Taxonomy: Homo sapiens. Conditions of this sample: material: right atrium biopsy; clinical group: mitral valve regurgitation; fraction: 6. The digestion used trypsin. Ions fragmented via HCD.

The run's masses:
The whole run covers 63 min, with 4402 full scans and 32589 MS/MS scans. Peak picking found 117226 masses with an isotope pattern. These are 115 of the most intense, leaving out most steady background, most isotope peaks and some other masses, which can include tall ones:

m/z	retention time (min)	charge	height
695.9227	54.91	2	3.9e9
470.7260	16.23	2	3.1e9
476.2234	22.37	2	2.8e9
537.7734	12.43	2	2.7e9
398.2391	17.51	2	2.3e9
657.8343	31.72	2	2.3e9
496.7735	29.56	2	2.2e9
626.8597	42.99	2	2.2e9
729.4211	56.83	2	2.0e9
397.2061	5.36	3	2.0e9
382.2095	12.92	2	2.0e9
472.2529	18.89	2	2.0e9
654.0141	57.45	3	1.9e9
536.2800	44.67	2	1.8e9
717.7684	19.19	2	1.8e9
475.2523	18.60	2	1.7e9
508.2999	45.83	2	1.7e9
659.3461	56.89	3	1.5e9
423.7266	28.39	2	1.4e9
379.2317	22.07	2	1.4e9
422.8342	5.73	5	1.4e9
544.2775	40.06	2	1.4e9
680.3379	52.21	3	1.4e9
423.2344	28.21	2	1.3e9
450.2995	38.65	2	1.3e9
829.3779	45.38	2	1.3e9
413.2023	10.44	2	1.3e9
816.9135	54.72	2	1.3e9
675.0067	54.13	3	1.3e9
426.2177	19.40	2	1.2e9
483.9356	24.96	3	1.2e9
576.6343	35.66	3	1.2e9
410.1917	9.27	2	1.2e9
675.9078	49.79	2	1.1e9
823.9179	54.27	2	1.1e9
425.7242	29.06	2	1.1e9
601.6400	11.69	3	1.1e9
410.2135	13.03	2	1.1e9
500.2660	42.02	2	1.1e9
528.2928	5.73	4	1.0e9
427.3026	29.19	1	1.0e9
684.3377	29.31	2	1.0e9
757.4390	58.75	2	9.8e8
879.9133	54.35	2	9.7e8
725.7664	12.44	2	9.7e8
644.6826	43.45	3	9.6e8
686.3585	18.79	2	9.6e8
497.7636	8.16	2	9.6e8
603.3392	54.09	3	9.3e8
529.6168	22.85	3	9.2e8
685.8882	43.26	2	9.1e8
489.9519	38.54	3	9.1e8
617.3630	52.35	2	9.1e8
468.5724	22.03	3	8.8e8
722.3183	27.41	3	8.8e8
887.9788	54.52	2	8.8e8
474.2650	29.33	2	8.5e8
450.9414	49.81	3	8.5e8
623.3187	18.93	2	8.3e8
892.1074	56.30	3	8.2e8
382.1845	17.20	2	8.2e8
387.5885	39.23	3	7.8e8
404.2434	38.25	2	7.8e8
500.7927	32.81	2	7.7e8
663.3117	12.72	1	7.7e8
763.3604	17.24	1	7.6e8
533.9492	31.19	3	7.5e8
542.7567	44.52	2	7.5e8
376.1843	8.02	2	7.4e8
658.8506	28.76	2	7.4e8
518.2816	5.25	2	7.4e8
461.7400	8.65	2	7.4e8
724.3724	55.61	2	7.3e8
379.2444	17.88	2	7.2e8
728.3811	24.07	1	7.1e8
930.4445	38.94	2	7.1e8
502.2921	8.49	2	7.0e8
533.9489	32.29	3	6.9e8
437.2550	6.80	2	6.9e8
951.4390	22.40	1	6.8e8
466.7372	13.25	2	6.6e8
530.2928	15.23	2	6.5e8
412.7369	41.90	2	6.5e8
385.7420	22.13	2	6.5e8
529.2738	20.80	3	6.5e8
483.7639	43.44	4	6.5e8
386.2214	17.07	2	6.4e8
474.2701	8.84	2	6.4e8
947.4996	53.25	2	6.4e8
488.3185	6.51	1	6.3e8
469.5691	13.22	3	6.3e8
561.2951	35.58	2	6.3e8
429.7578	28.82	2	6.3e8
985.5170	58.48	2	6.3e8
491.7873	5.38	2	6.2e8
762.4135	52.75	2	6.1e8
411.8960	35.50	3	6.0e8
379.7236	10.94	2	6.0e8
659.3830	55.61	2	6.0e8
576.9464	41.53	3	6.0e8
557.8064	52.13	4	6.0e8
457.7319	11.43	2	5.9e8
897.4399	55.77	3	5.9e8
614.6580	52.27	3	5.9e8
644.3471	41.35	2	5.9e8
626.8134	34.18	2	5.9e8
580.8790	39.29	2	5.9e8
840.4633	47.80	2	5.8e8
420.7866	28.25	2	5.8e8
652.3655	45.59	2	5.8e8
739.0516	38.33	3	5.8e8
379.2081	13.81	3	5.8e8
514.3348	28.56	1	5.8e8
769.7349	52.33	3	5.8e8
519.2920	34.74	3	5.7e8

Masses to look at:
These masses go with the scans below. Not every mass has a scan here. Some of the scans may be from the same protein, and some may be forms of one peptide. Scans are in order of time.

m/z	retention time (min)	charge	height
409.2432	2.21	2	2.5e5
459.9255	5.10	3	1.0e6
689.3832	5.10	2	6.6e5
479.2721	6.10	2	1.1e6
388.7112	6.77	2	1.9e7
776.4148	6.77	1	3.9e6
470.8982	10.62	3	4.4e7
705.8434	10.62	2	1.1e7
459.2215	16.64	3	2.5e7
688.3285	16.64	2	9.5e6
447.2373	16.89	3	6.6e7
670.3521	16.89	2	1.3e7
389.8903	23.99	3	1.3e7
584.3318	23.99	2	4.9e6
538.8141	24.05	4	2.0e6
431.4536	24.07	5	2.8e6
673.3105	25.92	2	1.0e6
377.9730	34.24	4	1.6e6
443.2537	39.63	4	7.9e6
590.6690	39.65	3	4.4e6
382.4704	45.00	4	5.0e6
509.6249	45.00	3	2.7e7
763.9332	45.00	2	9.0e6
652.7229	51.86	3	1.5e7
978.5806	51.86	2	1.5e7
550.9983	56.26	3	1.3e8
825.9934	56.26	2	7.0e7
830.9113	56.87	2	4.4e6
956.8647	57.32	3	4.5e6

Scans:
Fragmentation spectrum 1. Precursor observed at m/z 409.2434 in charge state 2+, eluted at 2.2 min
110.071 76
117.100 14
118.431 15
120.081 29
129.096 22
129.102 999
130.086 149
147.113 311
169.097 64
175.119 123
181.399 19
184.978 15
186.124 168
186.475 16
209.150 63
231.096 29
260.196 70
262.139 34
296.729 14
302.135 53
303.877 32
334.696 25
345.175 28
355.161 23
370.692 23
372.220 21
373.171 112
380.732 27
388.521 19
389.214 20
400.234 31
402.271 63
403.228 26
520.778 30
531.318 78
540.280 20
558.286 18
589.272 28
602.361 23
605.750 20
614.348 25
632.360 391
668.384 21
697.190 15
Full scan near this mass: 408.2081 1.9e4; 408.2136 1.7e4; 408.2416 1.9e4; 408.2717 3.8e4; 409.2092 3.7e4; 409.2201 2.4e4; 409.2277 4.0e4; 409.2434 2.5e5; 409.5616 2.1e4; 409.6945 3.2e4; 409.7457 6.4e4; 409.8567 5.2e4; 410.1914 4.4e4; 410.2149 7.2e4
Fragment ions: 129.102: y1-18, 130.086: y1-17, 147.113: y1, 169.097: b2-17, 186.124: b2, 231.096: TE internal, 260.196: y2, 302.135: TEA internal, 372.220: y7-17^2, 373.171: TEAA internal, 380.732: y7^2, 400.234: p-18^2, 402.271: y4, 531.318: y5, 540.280: b6-18, 558.286: b6, 614.348: y6-18, 632.360: y6
First choice: GKTEAAIK - 0.99
Protein: Protein Niban 1 (NIBAN1, Q9BZQ8)

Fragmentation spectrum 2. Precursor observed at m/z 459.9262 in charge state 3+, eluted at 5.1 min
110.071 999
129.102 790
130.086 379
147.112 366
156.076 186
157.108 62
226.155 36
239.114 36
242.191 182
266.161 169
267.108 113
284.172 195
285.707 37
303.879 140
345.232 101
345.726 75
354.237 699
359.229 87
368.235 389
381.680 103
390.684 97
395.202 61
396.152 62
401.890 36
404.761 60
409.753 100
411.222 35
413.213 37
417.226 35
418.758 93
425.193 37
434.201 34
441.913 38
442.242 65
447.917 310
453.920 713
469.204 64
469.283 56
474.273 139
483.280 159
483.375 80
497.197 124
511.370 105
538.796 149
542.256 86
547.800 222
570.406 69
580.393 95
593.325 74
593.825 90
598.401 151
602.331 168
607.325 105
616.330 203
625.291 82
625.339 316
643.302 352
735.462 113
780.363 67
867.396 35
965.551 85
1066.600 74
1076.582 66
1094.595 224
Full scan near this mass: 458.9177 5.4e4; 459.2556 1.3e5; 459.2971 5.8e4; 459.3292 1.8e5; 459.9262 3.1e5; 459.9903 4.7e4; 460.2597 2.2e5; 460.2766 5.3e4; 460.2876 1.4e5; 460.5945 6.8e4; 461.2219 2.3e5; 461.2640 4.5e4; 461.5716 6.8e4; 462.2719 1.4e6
Fragment ions: 110.071: H immonium, 129.102: y1-18, 130.086: y1-17, 147.112: y1, 239.114: HT internal, 266.161: y2-18, 267.108: EH internal, 284.172: y2, 359.229: b6-18^2, 368.235: b6^2, 381.680: y6-18^2, 390.684: y6^2, 395.202: y3-18, 396.152: EEH internal, 409.753: b7-18^2, 413.213: y3, 418.758: b7^2, 425.193: y7-18^2, 434.201: y7^2, 453.920: p-18^3, 474.273: b8-18^2, 483.280: b8^2, 483.375: a4, 497.197: HTEE internal, 511.370: b4, 538.796: b9-18^2, 542.256: y4, 547.800: b9^2, 570.406: a5, 580.393: b5-18, 598.401: b5, 602.331: y10-18^2, 607.325: b10-18^2, 616.330: b10^2, 625.291: y5-18, 643.302: y5, 735.462: b6, 780.363: y6, 867.396: y7, 965.551: b8, 1066.600: a9, 1076.582: b9-18, 1094.595: b9
First choice: RKILSHTEEHK - 0.99
Protein: Very-long-chain (3R)-3-hydroxyacyl-CoA dehydratase 2 (HACD2, Q6Y1H2)

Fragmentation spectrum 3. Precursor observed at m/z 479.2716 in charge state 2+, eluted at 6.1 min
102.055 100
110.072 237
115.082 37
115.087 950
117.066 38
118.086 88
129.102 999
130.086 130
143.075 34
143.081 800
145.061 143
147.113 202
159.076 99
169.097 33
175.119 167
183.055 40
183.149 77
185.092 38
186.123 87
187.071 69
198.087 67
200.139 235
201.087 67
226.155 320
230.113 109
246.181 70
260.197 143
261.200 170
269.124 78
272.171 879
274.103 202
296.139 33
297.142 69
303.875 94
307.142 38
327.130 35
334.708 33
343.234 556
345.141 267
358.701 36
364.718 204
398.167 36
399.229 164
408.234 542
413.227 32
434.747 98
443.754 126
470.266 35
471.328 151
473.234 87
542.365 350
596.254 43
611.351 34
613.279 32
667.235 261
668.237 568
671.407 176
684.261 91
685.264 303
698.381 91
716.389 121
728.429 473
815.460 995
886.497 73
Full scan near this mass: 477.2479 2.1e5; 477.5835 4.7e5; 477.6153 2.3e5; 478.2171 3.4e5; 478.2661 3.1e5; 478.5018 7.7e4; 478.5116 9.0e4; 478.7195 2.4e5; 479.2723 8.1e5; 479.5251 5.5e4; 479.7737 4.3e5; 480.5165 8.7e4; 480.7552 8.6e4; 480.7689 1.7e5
Fragment ions: 102.055: E immonium, 115.087: a2, 117.066: SG-28 internal, 118.086: y1, 143.081: b2, 145.061: SG internal, 159.076: AS internal, 187.071: GE internal, 200.139: AK internal, 201.087: EA internal, 226.155: KP internal, 230.113: b3, 246.181: y2, 269.124: b4-18, 274.103: SGE internal, 343.234: y3, 345.141: ASGE internal, 364.718: y7^2, 398.167: b5-18, 399.229: y8-18^2, 408.234: y8^2, 434.747: y9-18^2, 443.754: y9^2, 470.266: p-18^2, 471.328: y4, 542.365: y5, 671.407: y6, 728.429: y7, 815.460: y8, 886.497: y9
First choice: AASGEAKPKV - 0.99
Protein: Histone H1.2 (H1-2, P16403)

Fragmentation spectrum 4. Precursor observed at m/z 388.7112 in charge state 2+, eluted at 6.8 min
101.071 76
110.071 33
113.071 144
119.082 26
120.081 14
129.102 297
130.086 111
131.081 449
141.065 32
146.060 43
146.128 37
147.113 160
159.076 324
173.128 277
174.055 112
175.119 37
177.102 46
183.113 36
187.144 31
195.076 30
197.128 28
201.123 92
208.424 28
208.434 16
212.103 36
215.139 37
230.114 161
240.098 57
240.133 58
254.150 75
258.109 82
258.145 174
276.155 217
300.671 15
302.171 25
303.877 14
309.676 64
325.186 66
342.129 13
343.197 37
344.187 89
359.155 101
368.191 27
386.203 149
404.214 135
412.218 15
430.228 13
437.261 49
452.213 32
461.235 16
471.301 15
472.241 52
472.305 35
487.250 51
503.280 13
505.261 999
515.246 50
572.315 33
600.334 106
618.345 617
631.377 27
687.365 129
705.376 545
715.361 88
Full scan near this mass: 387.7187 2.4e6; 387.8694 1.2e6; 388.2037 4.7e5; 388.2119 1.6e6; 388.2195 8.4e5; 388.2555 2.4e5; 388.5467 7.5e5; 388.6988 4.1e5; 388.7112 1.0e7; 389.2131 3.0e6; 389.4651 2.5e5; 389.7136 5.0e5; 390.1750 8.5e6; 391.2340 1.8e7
Fragment ions: 101.071: Q immonium, 129.102: y1-18, 130.086: y1-17, 131.081: a2, 141.065: b2-18, 147.113: y1, 159.076: b2, 173.128: SL-28 internal, 183.113: SL-18 internal, 187.144: LT-28 internal, 197.128: LT-18 internal, 201.123: SL internal, 212.103: TQ-18 internal, 215.139: LT internal, 230.114: TQ internal, 240.098: QE-18 internal, 254.150: b3-18, 258.109: QE internal, 258.145: y2-18, 276.155: y2, 300.671: y5-18^2, 302.171: SLT internal, 309.676: y5^2, 325.186: LTQ-18 internal, 343.197: LTQ internal, 344.187: y6-18^2, 359.155: TQE internal, 386.203: y3-18, 404.214: y3, 430.228: SLTQ internal, 472.241: LTQE internal, 487.250: y4-18, 505.261: y4, 600.334: y5-18, 618.345: y5, 687.365: y6-18, 705.376: y6
First choice: ASLTQEK - 0.99
Protein: NADP-dependent malic enzyme (ME1, P48163)

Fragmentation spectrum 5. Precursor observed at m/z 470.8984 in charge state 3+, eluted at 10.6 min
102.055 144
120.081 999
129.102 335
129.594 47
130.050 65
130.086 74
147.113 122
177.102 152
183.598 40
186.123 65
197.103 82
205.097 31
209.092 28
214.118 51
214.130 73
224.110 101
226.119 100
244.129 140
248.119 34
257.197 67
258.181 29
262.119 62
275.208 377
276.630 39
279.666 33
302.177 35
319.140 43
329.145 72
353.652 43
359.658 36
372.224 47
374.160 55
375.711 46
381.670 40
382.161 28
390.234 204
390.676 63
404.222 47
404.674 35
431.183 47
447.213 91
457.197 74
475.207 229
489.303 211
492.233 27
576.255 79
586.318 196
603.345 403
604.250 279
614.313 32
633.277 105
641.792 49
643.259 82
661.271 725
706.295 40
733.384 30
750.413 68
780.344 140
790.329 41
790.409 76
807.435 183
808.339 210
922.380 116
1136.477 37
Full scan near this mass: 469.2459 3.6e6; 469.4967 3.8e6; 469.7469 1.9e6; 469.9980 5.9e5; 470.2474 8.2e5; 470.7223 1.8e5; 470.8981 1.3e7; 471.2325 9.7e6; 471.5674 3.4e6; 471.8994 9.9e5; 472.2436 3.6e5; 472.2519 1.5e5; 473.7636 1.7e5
Fragment ions: 102.055: E immonium, 120.081: F immonium, 129.102: y1-18, 129.594: y2-17^2, 130.086: y1-17, 147.113: y1, 177.102: GF-28 internal, 186.123: NV-28 internal, 197.103: b2-17, 205.097: GF internal, 214.118: NV internal, 214.130: b2, 244.129: DK internal, 257.197: y2-18, 258.181: y2-17, 262.119: FN internal, 275.208: y2, 302.177: y5^2, 319.140: GFN internal, 329.145: NVD internal, 372.224: y3-18, 374.160: b3, 375.711: y6^2, 390.234: y3, 404.222: y7^2, 404.674: b7^2, 447.213: a4, 457.197: b4-18, 475.207: b4, 489.303: y4, 576.255: a5, 586.318: y5-17, 603.345: y5, 604.250: b5, 633.277: a6, 643.259: b6-18, 661.271: b6, 733.384: y6-17, 750.413: y6, 780.344: a7, 790.329: b7-18, 790.409: y7-17, 807.435: y7, 808.339: b7, 922.380: b8, 1136.477: b10
First choice: GRC[Carbamidomethyl]TEGFNVDKK - 0.99
Protein: Vitronectin (VTN, P04004)

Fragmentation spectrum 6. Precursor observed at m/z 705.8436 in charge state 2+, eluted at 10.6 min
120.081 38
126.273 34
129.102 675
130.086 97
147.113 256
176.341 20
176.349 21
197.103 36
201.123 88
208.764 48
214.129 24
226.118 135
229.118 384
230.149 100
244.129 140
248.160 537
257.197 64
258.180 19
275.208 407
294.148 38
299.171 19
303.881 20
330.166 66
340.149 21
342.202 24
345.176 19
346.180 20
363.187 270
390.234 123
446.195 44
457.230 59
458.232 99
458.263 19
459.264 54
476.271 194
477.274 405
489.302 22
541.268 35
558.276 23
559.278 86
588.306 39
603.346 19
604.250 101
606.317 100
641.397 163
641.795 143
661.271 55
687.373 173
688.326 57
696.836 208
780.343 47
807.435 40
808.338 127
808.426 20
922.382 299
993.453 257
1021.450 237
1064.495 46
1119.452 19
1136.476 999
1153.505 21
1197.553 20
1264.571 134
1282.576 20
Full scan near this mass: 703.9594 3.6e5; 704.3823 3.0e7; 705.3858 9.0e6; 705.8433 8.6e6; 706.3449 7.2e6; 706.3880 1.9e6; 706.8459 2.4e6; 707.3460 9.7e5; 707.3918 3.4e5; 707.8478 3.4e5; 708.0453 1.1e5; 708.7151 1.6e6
The same neutral mass as scan 5, at another charge and at about the same time. Recurring here: scan 5's b8, b10, y1, y2, y3, y4, y5 and y7.
Fragment ions: 120.081: F immonium, 129.102: y1-18, 130.086: y1-17, 147.113: y1, 197.103: b2-17, 214.129: b2, 244.129: DK internal, 257.197: y2-18, 258.180: y2-17, 275.208: y2, 390.234: y3, 489.302: y4, 603.346: y5, 604.250: b5, 661.271: b6, 696.836: p-18^2, 780.343: a7, 807.435: y7, 808.338: b7, 922.382: b8, 993.453: a9, 1021.450: b9, 1119.452: b10-17, 1136.476: b10, 1197.553: y10, 1264.571: b11
First choice: GRC[Carbamidomethyl]TEGFNVDKK - 0.99
Protein: Vitronectin (VTN, P04004)

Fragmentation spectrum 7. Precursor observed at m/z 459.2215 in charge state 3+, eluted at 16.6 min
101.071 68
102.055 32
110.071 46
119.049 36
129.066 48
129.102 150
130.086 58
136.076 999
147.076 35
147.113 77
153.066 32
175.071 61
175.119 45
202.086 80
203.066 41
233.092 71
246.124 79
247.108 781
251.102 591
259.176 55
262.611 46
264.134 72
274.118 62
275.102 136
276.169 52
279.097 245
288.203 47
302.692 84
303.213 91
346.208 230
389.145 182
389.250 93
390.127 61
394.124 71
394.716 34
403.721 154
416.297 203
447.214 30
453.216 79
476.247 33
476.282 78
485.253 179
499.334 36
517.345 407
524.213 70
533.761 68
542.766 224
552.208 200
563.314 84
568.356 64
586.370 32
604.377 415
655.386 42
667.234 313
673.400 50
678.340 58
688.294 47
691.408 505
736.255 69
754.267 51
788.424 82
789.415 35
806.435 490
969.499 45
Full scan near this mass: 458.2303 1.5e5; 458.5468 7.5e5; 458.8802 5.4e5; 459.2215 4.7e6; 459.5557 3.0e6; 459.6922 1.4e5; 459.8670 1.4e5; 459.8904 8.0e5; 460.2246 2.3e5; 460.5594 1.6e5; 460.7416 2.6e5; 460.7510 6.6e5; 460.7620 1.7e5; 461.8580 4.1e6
Fragment ions: 101.071: a1, 129.102: y1-18, 130.086: y1-17, 136.076: Y immonium, 147.076: SS-28 internal, 147.113: y1, 175.071: SS internal, 203.066: DS internal, 251.102: YD-28 internal, 259.176: y4^2, 264.134: a2, 274.118: b2-18, 275.102: b2-17, 279.097: YD internal, 302.692: y5^2, 303.213: y2, 346.208: y6^2, 389.145: b3-18, 390.127: b3-17, 394.124: DYD internal, 394.716: y7-18^2, 403.721: y7^2, 416.297: y3, 453.216: p-18^3, 476.247: y8-18^2, 485.253: y8^2, 499.334: y4-18, 517.345: y4, 533.761: y9-18^2, 542.766: y9^2, 552.208: b4-18, 586.370: y5-18, 604.377: y5, 667.234: b5-18, 673.400: y6-18, 691.408: y6, 754.267: b6-18, 788.424: y7-18, 789.415: y7-17, 806.435: y7, 969.499: y8
First choice: QYDYDSSTIRK - 0.99
Protein: Protein Niban 1 (NIBAN1, Q9BZQ8)

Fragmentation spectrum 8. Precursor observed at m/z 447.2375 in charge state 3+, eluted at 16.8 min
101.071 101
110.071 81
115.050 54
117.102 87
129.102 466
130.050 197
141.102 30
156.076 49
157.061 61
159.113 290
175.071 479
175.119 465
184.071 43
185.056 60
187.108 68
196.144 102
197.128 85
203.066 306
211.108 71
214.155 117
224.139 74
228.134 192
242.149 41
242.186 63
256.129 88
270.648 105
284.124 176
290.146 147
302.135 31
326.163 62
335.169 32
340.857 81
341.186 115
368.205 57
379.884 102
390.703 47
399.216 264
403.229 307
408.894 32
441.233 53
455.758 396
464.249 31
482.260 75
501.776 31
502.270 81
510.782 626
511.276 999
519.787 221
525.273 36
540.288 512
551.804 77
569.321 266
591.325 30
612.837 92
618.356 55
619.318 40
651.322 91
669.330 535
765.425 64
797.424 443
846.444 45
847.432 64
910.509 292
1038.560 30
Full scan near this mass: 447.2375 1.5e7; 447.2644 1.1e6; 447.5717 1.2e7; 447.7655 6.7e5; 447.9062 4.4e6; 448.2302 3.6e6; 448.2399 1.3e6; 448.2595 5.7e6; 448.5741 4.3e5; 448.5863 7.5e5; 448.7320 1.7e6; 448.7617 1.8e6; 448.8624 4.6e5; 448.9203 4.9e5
Fragment ions: 101.071: Q immonium, 110.071: H immonium, 159.113: SV-28 internal, 175.071: a2, 175.119: y1, 185.056: b2-18, 187.108: SV internal, 203.066: b2, 214.155: QL-28 internal, 228.134: VQ internal, 242.149: QL internal, 242.186: LK internal, 270.648: y4^2, 284.124: b3-18, 290.146: y2, 302.135: b3, 326.163: y5-18^2, 335.169: y5^2, 379.884: y9^3, 390.703: y6-17^2, 399.216: y6^2, 403.229: y3, 408.894: y10^3, 441.233: p-18^3, 455.758: y7^2, 510.782: y8-18^2, 511.276: y8-17^2, 519.787: y8^2, 540.288: y4, 569.321: y9^2, 612.837: y10^2, 651.322: y5-18, 669.330: y5, 797.424: y6, 910.509: y7, 1038.560: y8
First choice: DSVQLKEHLDR - 0.99
Protein: Protein Niban 1 (NIBAN1, Q9BZQ8)

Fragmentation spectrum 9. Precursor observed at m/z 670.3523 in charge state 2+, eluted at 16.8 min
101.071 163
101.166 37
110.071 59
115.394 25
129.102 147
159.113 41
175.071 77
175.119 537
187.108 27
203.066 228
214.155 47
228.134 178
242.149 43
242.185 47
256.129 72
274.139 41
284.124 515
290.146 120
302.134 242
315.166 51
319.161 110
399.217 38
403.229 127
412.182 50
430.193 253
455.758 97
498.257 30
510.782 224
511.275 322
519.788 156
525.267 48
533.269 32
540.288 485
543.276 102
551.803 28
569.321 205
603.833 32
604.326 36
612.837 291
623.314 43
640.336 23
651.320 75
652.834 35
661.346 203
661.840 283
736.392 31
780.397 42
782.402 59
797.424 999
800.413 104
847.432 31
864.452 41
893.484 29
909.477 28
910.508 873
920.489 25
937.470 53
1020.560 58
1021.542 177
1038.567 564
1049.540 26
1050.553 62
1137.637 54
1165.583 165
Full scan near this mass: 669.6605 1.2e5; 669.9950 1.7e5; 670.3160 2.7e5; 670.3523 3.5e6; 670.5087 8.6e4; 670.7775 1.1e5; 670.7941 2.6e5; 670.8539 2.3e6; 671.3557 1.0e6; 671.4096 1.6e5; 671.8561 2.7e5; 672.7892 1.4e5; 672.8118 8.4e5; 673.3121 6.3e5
The same neutral mass as scan 8, in a different charge state and at about the same time. Shared peaks include scan 8's y6, y6^2, y7, y7^2, y8, y8^2, y9^2 and y10^2.
Fragment ions: 101.071: Q immonium, 110.071: H immonium, 159.113: SV-28 internal, 175.071: a2, 175.119: y1, 187.108: SV internal, 203.066: b2, 214.155: QL-28 internal, 228.134: VQ internal, 242.149: QL internal, 242.185: LK internal, 274.139: a3, 284.124: b3-18, 290.146: y2, 302.134: b3, 315.166: SVQ internal, 399.217: y6^2, 403.229: y3, 412.182: b4-18, 430.193: b4, 455.758: y7^2, 510.782: y8-18^2, 511.275: y8-17^2, 519.788: y8^2, 525.267: b5-18, 540.288: y4, 543.276: b5, 569.321: y9^2, 603.833: y10-18^2, 604.326: y10-17^2, 612.837: y10^2, 651.320: y5-18, 661.346: p-18^2, 661.840: p-17^2, 780.397: y6-17, 782.402: b7-18, 797.424: y6, 800.413: b7, 893.484: y7-17, 909.477: a8, 910.508: y7, 937.470: b8, 1020.560: y8-18, 1021.542: y8-17, 1038.567: y8, 1050.553: b9, 1137.637: y9, 1165.583: b10
First choice: DSVQLKEHLDR - 0.99
Protein: Protein Niban 1 (NIBAN1, Q9BZQ8)

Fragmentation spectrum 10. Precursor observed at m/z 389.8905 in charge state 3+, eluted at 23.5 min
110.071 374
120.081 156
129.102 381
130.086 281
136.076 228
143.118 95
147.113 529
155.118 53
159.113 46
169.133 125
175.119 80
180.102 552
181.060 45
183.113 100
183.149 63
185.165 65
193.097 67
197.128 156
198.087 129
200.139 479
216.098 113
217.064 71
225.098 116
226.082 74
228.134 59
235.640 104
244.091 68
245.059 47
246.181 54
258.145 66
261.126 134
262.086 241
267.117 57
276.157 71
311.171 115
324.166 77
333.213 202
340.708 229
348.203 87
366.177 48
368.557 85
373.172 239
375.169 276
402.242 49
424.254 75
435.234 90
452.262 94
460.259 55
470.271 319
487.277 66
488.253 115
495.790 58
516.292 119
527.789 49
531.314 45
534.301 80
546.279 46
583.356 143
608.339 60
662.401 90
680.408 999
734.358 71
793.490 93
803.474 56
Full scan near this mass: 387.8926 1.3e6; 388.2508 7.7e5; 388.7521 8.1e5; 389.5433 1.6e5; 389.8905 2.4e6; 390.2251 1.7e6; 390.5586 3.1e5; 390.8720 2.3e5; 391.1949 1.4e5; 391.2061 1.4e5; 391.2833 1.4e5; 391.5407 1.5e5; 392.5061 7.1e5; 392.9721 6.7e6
Fragment ions: 110.071: H immonium, 129.102: y1-18, 130.086: y1-17, 147.113: y1, 197.128: b2-64, 200.139: NL-28 internal, 225.098: HS internal, 228.134: NL internal, 235.640: y4^2, 246.181: y2, 261.126: b2, 262.086: M[Oxidation]N internal, 311.171: b3-64, 324.166: HSV internal, 333.213: y3, 340.708: y6^2, 348.203: PLH internal, 368.557: p-64^3, 375.169: b3, 424.254: b4-64, 435.234: PLHS internal, 452.262: y4-18, 460.259: a4, 470.271: y4, 488.253: b4, 495.790: y9-64^2, 527.789: y9^2, 534.301: PLHSV internal, 583.356: y5, 662.401: y6-18, 680.408: y6, 793.490: y7
First choice: LM[Oxidation]NLPLHSVK - 0.99
Protein: Protein Niban 1 (NIBAN1, Q9BZQ8)

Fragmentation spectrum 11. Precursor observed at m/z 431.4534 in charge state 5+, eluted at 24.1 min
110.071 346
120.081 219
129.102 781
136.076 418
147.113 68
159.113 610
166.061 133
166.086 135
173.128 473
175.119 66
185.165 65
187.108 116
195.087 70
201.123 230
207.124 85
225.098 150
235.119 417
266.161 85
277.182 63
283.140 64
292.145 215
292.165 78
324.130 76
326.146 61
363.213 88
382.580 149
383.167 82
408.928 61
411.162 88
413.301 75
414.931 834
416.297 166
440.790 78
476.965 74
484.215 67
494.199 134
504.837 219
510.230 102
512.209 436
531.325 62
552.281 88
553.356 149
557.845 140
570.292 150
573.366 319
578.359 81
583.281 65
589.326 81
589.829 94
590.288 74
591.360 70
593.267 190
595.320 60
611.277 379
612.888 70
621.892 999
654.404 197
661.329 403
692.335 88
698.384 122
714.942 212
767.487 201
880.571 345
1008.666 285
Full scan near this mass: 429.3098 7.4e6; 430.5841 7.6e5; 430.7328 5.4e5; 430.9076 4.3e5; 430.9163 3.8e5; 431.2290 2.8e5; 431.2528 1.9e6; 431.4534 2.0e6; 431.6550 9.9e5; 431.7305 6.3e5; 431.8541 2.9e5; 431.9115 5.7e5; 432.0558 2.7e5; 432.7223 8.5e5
Fragment ions: 110.071: H immonium, 129.102: y1-18, 147.113: y1, 159.113: SV-28 internal, 173.128: IS-28 internal, 187.108: SV internal, 195.087: HG internal, 201.123: IS internal, 207.124: PH-28 internal, 225.098: SH internal, 235.119: PH internal, 266.161: HK internal, 277.182: y4^2, 324.130: HGE internal, 326.146: b3, 363.213: PHK internal, 382.580: y9^3, 383.167: b4, 411.162: SHGE internal, 414.931: y10^3, 416.297: y3, 440.790: y7^2, 476.965: y12^3, 484.215: a5, 494.199: b5-18, 504.837: y8^2, 512.209: b5, 553.356: y4, 573.366: y9^2, 583.281: a6, 593.267: b6-18, 611.277: b6, 612.888: y10-18^2, 621.892: y10^2, 654.404: y5, 714.942: y12^2, 767.487: y6, 880.571: y7, 1008.666: y8
First choice: TSHGEVISVPHKIITHLRK via the M+1 peak - 0.99
Protein: Metaxin-1 (MTX1, Q13505)

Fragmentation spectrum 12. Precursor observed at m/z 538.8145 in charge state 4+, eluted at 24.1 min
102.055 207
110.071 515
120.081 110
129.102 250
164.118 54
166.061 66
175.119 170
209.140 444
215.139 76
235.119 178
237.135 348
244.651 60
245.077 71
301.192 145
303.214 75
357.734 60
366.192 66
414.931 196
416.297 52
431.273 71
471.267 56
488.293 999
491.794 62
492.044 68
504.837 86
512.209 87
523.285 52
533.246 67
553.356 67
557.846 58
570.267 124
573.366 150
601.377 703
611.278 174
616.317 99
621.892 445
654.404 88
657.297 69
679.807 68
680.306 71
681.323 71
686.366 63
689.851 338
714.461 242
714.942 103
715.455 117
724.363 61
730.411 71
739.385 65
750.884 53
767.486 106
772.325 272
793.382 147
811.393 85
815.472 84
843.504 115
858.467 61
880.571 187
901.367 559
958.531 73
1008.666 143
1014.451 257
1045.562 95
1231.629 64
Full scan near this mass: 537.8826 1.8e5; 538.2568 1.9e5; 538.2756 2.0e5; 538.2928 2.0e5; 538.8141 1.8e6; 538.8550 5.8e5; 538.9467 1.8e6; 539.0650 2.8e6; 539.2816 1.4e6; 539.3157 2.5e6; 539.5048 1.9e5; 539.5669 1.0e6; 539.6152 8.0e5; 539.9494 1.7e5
Fragment ions: 102.055: E immonium, 110.071: H immonium, 129.102: y1-18, 303.214: y2, 414.931: y10^3, 416.297: y3, 491.794: y17^4, 492.044: y17^4 iso1, 504.837: y8^2, 512.209: b5, 553.356: y4, 573.366: y9^2, 611.278: b6, 621.892: y10^2, 654.404: y5, 714.942: y12^2, 724.363: b7, 767.486: y6, 793.382: b8-18, 811.393: b8, 880.571: y7, 1008.666: y8
First choice: TSHGEVISVPHKIITHLRK - 0.99
Protein: Metaxin-1 (MTX1, Q13505)

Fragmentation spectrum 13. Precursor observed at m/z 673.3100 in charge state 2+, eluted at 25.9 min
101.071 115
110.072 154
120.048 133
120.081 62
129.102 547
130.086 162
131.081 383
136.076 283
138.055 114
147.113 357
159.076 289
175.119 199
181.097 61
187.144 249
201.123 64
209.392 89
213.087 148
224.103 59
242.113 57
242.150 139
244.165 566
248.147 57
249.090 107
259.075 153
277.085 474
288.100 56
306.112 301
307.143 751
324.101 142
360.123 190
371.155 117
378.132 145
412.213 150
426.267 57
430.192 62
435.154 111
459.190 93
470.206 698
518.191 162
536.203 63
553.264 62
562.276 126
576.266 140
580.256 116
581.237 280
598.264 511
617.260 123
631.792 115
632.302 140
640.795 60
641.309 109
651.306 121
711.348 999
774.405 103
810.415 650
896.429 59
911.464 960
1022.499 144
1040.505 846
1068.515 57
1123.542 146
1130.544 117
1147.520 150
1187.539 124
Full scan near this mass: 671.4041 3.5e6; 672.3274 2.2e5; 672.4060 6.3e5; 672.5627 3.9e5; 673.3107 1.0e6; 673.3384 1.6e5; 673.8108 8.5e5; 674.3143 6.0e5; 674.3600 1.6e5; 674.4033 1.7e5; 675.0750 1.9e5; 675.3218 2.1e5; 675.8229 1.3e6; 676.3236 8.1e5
Fragment ions: 101.071: Q immonium, 129.102: y1-18, 130.086: y1-17, 131.081: a2, 136.076: Y immonium, 147.113: y1, 159.076: b2, 201.123: TV internal, 242.113: b3-64, 242.150: LQ internal, 249.090: M[Oxidation]E-28 internal, 259.075: M[Oxidation]E-18 internal, 277.085: M[Oxidation]E internal, 288.100: b3-18, 306.112: b3, 307.143: y2, 324.101: YC[Carbamidomethyl] internal, 360.123: M[Oxidation]ET-18 internal, 371.155: b4-64, 378.132: M[Oxidation]ET internal, 435.154: b4, 470.206: y3, 518.191: b5-18, 536.203: b5, 580.256: y4-18, 581.237: y4-17, 598.264: y4, 617.260: b6-18, 641.309: p-64^2, 711.348: y5, 810.415: y6, 911.464: y7, 1022.499: y8-18, 1040.505: y8, 1123.542: y9-64, 1187.539: y9
First choice: SAM[Oxidation]ETVLQYC[Carbamidomethyl]K - 0.99
Protein: Supervillin (SVIL, O95425)

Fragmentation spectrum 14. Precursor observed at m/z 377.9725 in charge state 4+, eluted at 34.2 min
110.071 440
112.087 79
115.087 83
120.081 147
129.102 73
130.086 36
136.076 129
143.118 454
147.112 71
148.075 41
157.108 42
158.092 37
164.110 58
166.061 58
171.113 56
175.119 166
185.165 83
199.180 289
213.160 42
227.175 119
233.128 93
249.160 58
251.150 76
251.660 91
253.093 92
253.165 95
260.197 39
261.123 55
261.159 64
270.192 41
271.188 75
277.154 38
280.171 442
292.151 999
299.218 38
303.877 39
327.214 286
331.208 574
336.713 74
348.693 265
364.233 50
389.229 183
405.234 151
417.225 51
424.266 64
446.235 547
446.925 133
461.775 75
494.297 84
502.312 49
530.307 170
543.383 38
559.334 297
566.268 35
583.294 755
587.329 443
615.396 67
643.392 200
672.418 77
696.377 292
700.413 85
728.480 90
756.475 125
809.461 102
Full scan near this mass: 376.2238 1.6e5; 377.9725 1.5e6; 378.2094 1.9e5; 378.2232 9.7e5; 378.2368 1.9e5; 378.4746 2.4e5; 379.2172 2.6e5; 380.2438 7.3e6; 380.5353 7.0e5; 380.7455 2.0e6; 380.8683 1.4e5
Fragment ions: no assignments
First choice: unidentified

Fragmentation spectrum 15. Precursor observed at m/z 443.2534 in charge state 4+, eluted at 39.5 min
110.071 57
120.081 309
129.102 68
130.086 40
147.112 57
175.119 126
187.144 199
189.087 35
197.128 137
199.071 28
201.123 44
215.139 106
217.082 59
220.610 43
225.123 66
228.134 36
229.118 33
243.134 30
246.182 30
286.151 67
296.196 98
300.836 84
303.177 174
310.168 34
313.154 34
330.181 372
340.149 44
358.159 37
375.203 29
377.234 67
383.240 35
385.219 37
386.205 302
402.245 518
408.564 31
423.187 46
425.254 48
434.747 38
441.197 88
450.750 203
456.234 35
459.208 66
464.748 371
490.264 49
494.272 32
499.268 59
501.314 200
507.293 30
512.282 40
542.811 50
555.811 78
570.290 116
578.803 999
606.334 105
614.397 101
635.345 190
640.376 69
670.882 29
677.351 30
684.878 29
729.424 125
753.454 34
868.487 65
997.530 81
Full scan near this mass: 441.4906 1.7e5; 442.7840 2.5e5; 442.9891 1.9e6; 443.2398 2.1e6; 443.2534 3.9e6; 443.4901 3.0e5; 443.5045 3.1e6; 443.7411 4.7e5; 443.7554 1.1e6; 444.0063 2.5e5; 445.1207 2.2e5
Fragment ions: 110.071: H immonium, 120.081: F immonium, 175.119: y1, 201.123: ID-28 internal, 228.134: VQ internal, 229.118: ID internal, 286.151: y2-17, 303.177: y2, 310.168: b7^3, 385.219: y3-17, 386.205: b9^3, 402.245: y3, 408.564: y10^3, 456.234: b7-17^2, 464.748: b7^2, 501.314: y4, 512.282: b8-18^2, 570.290: b9-17^2, 578.803: b9^2, 614.397: y5, 635.345: b10^2, 677.351: b5-17, 684.878: b11^2, 729.424: y6
First choice: SRFRFPHIDLVVQR - 0.99
Protein: Protein Niban 1 (NIBAN1, Q9BZQ8)

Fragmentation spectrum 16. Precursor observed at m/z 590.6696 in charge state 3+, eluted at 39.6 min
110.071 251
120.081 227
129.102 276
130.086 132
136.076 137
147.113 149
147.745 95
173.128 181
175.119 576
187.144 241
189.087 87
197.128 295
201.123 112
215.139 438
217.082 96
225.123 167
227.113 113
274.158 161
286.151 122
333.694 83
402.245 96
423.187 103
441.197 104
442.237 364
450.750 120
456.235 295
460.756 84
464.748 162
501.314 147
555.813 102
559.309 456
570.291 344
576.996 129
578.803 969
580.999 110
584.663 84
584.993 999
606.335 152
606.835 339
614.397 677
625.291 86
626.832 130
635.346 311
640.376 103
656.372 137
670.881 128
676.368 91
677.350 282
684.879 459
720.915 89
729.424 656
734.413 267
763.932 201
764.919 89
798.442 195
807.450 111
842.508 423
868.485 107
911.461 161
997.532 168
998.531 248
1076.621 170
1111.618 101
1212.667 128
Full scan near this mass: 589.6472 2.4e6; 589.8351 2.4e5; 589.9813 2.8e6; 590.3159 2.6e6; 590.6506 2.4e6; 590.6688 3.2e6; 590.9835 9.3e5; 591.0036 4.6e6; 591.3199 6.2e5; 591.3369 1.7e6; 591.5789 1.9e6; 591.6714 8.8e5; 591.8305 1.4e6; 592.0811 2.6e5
The same neutral mass as scan 15, at another charge and at about the same time. The peaks in common include scan 15's b9^2, b10^2, b11^2, y1, y3, y4, y5 and y6.
Fragment ions: 110.071: H immonium, 120.081: F immonium, 175.119: y1, 227.113: b2-17, 274.158: b4^2, 286.151: y2-17, 402.245: y3, 456.235: b7-17^2, 464.748: b7^2, 501.314: y4, 570.291: b9-17^2, 578.803: b9^2, 584.663: p-18^3, 584.993: p-17^3, 614.397: y5, 626.832: b10-17^2, 635.346: b10^2, 676.368: b5-18, 677.350: b5-17, 684.879: b11^2, 729.424: y6, 734.413: b12^2, 763.932: y12^2, 798.442: b13^2, 842.508: y7, 911.461: b7-17, 1076.621: y9
First choice: SRFRFPHIDLVVQR - 0.99
Protein: Protein Niban 1 (NIBAN1, Q9BZQ8)

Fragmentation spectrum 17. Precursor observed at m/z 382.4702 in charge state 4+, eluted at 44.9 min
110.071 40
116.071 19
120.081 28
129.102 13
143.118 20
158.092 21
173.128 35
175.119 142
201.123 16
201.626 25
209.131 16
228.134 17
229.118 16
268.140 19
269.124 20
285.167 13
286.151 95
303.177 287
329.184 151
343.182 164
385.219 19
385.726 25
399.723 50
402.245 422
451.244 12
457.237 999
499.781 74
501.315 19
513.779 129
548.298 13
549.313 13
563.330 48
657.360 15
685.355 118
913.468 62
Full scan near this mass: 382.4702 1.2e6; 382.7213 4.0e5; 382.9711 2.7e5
Compared with scan 15, the neutral mass is about 243.13 Da lighter. Recurring here: scan 15's y1, y2, y3 and y4. Shifted by that mass, divided by the ion's charge: that scan's b7^2 to 343.182 (b5^2 here), b9^2 to 457.237 (b7^2 here), b10^2 to 513.779 (b8^2 here).
Fragment ions: 110.071: H immonium, 120.081: F immonium, 158.092: y1-17, 175.119: y1, 201.123: ID-28 internal, 201.626: y3^2, 228.134: VQ internal, 229.118: ID internal, 285.167: y2-18, 286.151: y2-17, 303.177: y2, 343.182: b5^2, 385.219: y3-17, 399.723: b6^2, 402.245: y3, 451.244: b3, 457.237: b7^2, 501.315: y4, 513.779: b8^2, 548.298: b4, 657.360: a5, 685.355: b5, 913.468: b7
First choice: FRFPHIDLVVQR - 0.99
Protein: Protein Niban 1 (NIBAN1, Q9BZQ8)

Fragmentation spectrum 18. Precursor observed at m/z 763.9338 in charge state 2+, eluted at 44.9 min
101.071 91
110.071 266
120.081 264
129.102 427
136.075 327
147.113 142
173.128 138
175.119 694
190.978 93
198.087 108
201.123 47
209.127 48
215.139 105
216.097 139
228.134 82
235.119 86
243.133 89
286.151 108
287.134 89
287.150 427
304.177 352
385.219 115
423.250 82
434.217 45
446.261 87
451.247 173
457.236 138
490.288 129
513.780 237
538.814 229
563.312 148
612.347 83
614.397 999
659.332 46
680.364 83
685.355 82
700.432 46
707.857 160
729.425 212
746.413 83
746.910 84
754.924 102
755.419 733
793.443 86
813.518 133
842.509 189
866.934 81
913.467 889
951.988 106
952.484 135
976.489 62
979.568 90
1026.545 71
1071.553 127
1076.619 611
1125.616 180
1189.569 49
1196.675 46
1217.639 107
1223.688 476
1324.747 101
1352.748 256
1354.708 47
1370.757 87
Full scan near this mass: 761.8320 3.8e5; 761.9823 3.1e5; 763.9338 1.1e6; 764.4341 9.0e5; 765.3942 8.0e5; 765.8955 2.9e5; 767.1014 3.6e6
Same neutral mass as scan 17, at another charge and at about the same time. The peaks in common include scan 17's b3, b5, b7, b7^2, b8^2 and y1.
Fragment ions: 101.071: Q immonium, 110.071: H immonium, 120.081: F immonium, 175.119: y1, 228.134: VQ internal, 235.119: PH internal, 286.151: y2-17, 287.150: b2-17, 304.177: b2, 385.219: y3-17, 423.250: a3, 434.217: b3-17, 451.247: b3, 457.236: b7^2, 490.288: y8^2, 513.780: b8^2, 538.814: y9^2, 563.312: b9^2, 612.347: y10^2, 614.397: y5, 685.355: b5, 729.425: y6, 754.924: p-18^2, 755.419: p-17^2, 842.509: y7, 913.467: b7, 979.568: y8, 1026.545: b8, 1076.619: y9, 1125.616: b9, 1223.688: y10, 1324.747: a11, 1352.748: b11
First choice: FRFPHIDLVVQR - 0.99
Protein: Protein Niban 1 (NIBAN1, Q9BZQ8)

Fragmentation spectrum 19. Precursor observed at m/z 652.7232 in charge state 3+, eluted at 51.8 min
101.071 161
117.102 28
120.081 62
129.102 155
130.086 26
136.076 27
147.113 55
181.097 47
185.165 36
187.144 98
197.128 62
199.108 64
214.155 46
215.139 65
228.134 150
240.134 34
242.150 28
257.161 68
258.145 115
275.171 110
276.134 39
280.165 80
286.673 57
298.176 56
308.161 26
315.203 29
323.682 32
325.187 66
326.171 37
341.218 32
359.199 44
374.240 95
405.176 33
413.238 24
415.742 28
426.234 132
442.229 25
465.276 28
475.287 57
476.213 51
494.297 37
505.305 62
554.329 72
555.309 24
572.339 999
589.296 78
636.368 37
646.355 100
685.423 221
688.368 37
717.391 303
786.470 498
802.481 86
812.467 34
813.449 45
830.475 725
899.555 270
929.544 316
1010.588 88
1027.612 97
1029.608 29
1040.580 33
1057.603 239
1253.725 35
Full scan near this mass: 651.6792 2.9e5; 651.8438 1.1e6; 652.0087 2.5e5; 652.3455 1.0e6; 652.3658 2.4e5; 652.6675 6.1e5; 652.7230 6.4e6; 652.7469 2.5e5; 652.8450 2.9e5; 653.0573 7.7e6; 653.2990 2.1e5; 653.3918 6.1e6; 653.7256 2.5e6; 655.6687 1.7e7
Fragment ions: 101.071: Q immonium, 120.081: F immonium, 129.102: y1-18, 130.086: y1-17, 147.113: y1, 181.097: PT-18 internal, 187.144: IT-28 internal, 197.128: IT-18 internal, 199.108: PT internal, 214.155: QI-28 internal, 215.139: IT internal, 228.134: VQ internal, 242.150: QI internal, 257.161: y2-18, 258.145: y2-17, 275.171: y2, 276.134: FQ internal, 280.165: PTV-18 internal, 286.673: y5^2, 298.176: PTV internal, 323.682: b5^2, 341.218: LVQ internal, 359.199: b6^2, 374.240: y3, 405.176: FQE internal, 413.238: EALV internal, 415.742: b7^2, 426.234: PTVQ internal, 442.229: QEAL internal, 465.276: b8^2, 475.287: y4, 476.213: FQEA internal, 505.305: y9-18^2, 554.329: y5-18, 555.309: y5-17, 572.339: y5, 636.368: b11^2, 646.355: b5, 685.423: y6, 717.391: b6, 786.470: y7, 802.481: a7, 812.467: b7-18, 813.449: b7-17, 830.475: b7, 899.555: y8, 929.544: b8, 1010.588: y9-17, 1027.612: y9, 1029.608: a9, 1040.580: b9-17, 1057.603: b9, 1253.725: b11-18
First choice: KIFQEALVQITLPTVQK - 0.99
Protein: Protein Niban 1 (NIBAN1, Q9BZQ8)

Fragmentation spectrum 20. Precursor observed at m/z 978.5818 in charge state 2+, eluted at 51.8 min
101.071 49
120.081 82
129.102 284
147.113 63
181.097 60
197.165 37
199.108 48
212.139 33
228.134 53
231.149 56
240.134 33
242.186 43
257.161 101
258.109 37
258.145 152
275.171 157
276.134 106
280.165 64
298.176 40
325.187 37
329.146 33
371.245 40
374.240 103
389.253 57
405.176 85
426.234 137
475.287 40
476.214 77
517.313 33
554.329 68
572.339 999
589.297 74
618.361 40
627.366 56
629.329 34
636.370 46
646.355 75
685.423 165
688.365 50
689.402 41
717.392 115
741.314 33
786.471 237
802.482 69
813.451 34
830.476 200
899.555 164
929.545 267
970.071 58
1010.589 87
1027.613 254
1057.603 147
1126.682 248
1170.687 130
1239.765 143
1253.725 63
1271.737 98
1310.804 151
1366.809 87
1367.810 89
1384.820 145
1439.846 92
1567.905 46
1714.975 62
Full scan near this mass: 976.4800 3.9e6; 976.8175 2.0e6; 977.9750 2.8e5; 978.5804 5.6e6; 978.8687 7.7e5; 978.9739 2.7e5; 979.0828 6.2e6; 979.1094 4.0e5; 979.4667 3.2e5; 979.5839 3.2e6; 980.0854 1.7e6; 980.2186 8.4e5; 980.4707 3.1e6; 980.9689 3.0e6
The same neutral mass as scan 19, at another charge and at about the same time. The peaks in common include that scan's y2, y3, y4, y5, y6, y7, y8 and y9.
Fragment ions: 101.071: Q immonium, 120.081: F immonium, 129.102: y1-18, 147.113: y1, 181.097: PT-18 internal, 199.108: PT internal, 228.134: VQ internal, 242.186: b2, 257.161: y2-18, 258.109: QE internal, 258.145: y2-17, 275.171: y2, 276.134: FQ internal, 280.165: PTV-18 internal, 298.176: PTV internal, 329.146: QEA internal, 371.245: b3-18, 374.240: y3, 389.253: b3, 405.176: FQE internal, 426.234: PTVQ internal, 475.287: y4, 476.214: FQEA internal, 517.313: b4, 554.329: y5-18, 572.339: y5, 618.361: a5, 627.366: b11-18^2, 629.329: b5-17, 636.370: b11^2, 646.355: b5, 685.423: y6, 689.402: a6, 717.392: b6, 786.471: y7, 802.482: a7, 813.451: b7-17, 830.476: b7, 899.555: y8, 929.545: b8, 970.071: p-17^2, 1010.589: y9-17, 1027.613: y9, 1057.603: b9, 1126.682: y10, 1170.687: b10, 1239.765: y11, 1253.725: b11-18, 1271.737: b11, 1310.804: y12, 1366.809: b12-18, 1367.810: b12-18 iso1, 1384.820: b12, 1439.846: y13, 1567.905: y14, 1714.975: y15
First choice: KIFQEALVQITLPTVQK - 0.99
Protein: Protein Niban 1 (NIBAN1, Q9BZQ8)

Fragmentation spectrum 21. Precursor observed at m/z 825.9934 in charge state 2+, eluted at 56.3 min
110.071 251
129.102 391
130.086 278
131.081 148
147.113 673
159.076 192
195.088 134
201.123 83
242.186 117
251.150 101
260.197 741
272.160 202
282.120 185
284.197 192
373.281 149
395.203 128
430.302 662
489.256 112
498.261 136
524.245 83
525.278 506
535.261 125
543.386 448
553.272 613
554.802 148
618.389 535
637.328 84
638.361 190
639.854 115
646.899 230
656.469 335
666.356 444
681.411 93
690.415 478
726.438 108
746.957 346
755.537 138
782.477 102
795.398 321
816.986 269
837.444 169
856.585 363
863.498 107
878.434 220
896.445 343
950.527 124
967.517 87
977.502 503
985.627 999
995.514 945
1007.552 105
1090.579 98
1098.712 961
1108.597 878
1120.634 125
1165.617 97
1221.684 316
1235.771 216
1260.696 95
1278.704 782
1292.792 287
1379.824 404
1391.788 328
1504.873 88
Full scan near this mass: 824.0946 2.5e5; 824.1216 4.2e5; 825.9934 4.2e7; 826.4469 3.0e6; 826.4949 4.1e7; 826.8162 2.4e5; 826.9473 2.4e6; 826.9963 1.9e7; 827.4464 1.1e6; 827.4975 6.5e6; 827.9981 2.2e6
Fragment ions: 110.071: H immonium, 129.102: y1-18, 130.086: y1-17, 131.081: a2, 147.113: y1, 159.076: b2, 195.088: GH internal, 201.123: LS internal, 242.186: y2-18, 251.150: HL internal, 260.197: y2, 272.160: b3, 282.120: SGH internal, 284.197: ILG internal, 373.281: y3, 395.203: LSGH internal, 430.302: y4, 489.256: b10-18^2, 498.261: b10^2, 525.278: a6, 535.261: b6-18, 543.386: y5, 553.272: b6, 554.802: b11^2, 618.389: y11^2, 638.361: a7, 639.854: b13^2, 646.899: y12^2, 656.469: y6, 666.356: b7, 681.411: y13-18^2, 690.415: y13^2, 746.957: y14^2, 755.537: y7, 782.477: y15^2, 795.398: b8, 816.986: p-18^2, 856.585: y8, 878.434: b9-18, 896.445: b9, 967.517: a10, 977.502: b10-18, 985.627: y9, 995.514: b10, 1090.579: b11-18, 1098.712: y10, 1108.597: b11, 1221.684: b12, 1235.771: y11, 1260.696: b13-18, 1278.704: b13, 1292.792: y12, 1379.824: y13, 1391.788: b14, 1504.873: b15
First choice: SALSGHLETVILGLLK - 0.99
Protein: Annexin A2 (ANXA2, P07355) (or a close relative)

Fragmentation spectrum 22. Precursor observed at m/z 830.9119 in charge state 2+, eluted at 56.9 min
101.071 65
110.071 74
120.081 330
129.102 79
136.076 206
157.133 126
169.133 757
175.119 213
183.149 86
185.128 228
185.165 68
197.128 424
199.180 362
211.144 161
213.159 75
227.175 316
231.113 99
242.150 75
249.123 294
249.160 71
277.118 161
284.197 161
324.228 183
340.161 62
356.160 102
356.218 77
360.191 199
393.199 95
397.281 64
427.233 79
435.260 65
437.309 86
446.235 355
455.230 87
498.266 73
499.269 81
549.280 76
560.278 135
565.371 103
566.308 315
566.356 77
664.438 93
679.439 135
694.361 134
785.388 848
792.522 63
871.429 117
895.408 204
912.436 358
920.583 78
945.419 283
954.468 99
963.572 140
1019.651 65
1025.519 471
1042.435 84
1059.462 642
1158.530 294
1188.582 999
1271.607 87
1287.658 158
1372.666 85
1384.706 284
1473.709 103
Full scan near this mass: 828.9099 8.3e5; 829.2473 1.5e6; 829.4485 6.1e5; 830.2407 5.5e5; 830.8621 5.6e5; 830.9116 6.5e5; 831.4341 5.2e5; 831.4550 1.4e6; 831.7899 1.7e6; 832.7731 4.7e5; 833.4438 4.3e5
Fragment ions: 101.071: Q immonium, 120.081: F immonium, 136.076: Y immonium, 175.119: y1, 249.123: a2, 277.118: b2, 356.160: b3-18, 360.191: PVY internal, 455.230: b4-18, 549.280: y4-17, 566.308: y4, 694.361: y5, 895.408: y6-17, 912.436: y6, 1025.519: y7, 1188.582: y8, 1287.658: y9, 1384.706: y10
First choice: EFPVYLW[Dioxidation]QPFFR - 0.90
Protein: Protein Niban 1 (NIBAN1, Q9BZQ8)

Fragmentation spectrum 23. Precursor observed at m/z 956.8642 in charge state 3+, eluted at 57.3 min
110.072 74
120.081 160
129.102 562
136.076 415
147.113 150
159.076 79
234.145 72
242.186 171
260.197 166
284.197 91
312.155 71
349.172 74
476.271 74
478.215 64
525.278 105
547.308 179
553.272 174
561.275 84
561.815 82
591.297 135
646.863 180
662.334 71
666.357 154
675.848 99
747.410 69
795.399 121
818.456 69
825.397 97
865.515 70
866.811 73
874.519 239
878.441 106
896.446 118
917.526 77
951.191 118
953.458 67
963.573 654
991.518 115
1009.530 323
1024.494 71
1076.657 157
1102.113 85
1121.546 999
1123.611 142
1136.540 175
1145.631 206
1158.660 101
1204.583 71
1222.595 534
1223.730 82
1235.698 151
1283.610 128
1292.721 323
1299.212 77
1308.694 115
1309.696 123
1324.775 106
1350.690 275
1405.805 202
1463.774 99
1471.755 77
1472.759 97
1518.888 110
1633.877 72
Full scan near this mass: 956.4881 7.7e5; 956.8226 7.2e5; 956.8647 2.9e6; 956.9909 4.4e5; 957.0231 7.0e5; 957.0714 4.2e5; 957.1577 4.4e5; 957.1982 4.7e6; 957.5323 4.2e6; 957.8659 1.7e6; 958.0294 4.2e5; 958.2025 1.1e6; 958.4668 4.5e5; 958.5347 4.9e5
Fragment ions: no assignments
First choice: not identified

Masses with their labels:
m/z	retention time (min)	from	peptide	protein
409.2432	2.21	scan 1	GKTEAAIK	NIBAN1
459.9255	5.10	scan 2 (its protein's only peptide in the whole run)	RKILSHTEEHK	HACD2 (rests on one peptide)
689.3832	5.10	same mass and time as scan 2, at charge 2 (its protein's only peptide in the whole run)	RKILSHTEEHK	HACD2 (rests on one peptide)
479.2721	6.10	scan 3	AASGEAKPKV	H1-2
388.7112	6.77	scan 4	ASLTQEK	ME1
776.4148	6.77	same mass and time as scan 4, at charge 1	ASLTQEK	ME1
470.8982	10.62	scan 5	GRC[Carbamidomethyl]TEGFNVDKK	VTN
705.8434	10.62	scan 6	GRC[Carbamidomethyl]TEGFNVDKK	VTN
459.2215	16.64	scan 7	QYDYDSSTIRK	NIBAN1
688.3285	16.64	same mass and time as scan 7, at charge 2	QYDYDSSTIRK	NIBAN1
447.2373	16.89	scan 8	DSVQLKEHLDR	NIBAN1
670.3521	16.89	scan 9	DSVQLKEHLDR	NIBAN1
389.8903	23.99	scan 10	LM[Oxidation]NLPLHSVK	NIBAN1
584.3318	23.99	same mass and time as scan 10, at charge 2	LM[Oxidation]NLPLHSVK	NIBAN1
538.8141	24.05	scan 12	TSHGEVISVPHKIITHLRK	MTX1
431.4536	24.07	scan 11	TSHGEVISVPHKIITHLRK via the M+1 peak	MTX1
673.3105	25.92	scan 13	SAM[Oxidation]ETVLQYC[Carbamidomethyl]K	SVIL
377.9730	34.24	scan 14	unknown	-
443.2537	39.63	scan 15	SRFRFPHIDLVVQR	NIBAN1
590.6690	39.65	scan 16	SRFRFPHIDLVVQR	NIBAN1
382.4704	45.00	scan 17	FRFPHIDLVVQR	NIBAN1
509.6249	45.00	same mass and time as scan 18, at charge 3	FRFPHIDLVVQR	NIBAN1
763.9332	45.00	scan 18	FRFPHIDLVVQR	NIBAN1
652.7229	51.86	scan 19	KIFQEALVQITLPTVQK	NIBAN1
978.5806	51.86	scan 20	KIFQEALVQITLPTVQK	NIBAN1
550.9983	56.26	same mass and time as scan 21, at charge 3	SALSGHLETVILGLLK	ANXA2 (or a close relative)
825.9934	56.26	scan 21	SALSGHLETVILGLLK	ANXA2 (or a close relative)
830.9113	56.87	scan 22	EFPVYLW[Dioxidation]QPFFR	NIBAN1
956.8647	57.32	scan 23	unknown	-

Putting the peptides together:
- Scans 1, 7, 8, 9, 10, 15, 16, 17, 18, 19, 20 and 22: 8 peptides of Protein Niban 1 (NIBAN1, Q9BZQ8). These scans cover residues 19-26, 161-172, 385-405, 425-438 and 483-510 of its 928 residues.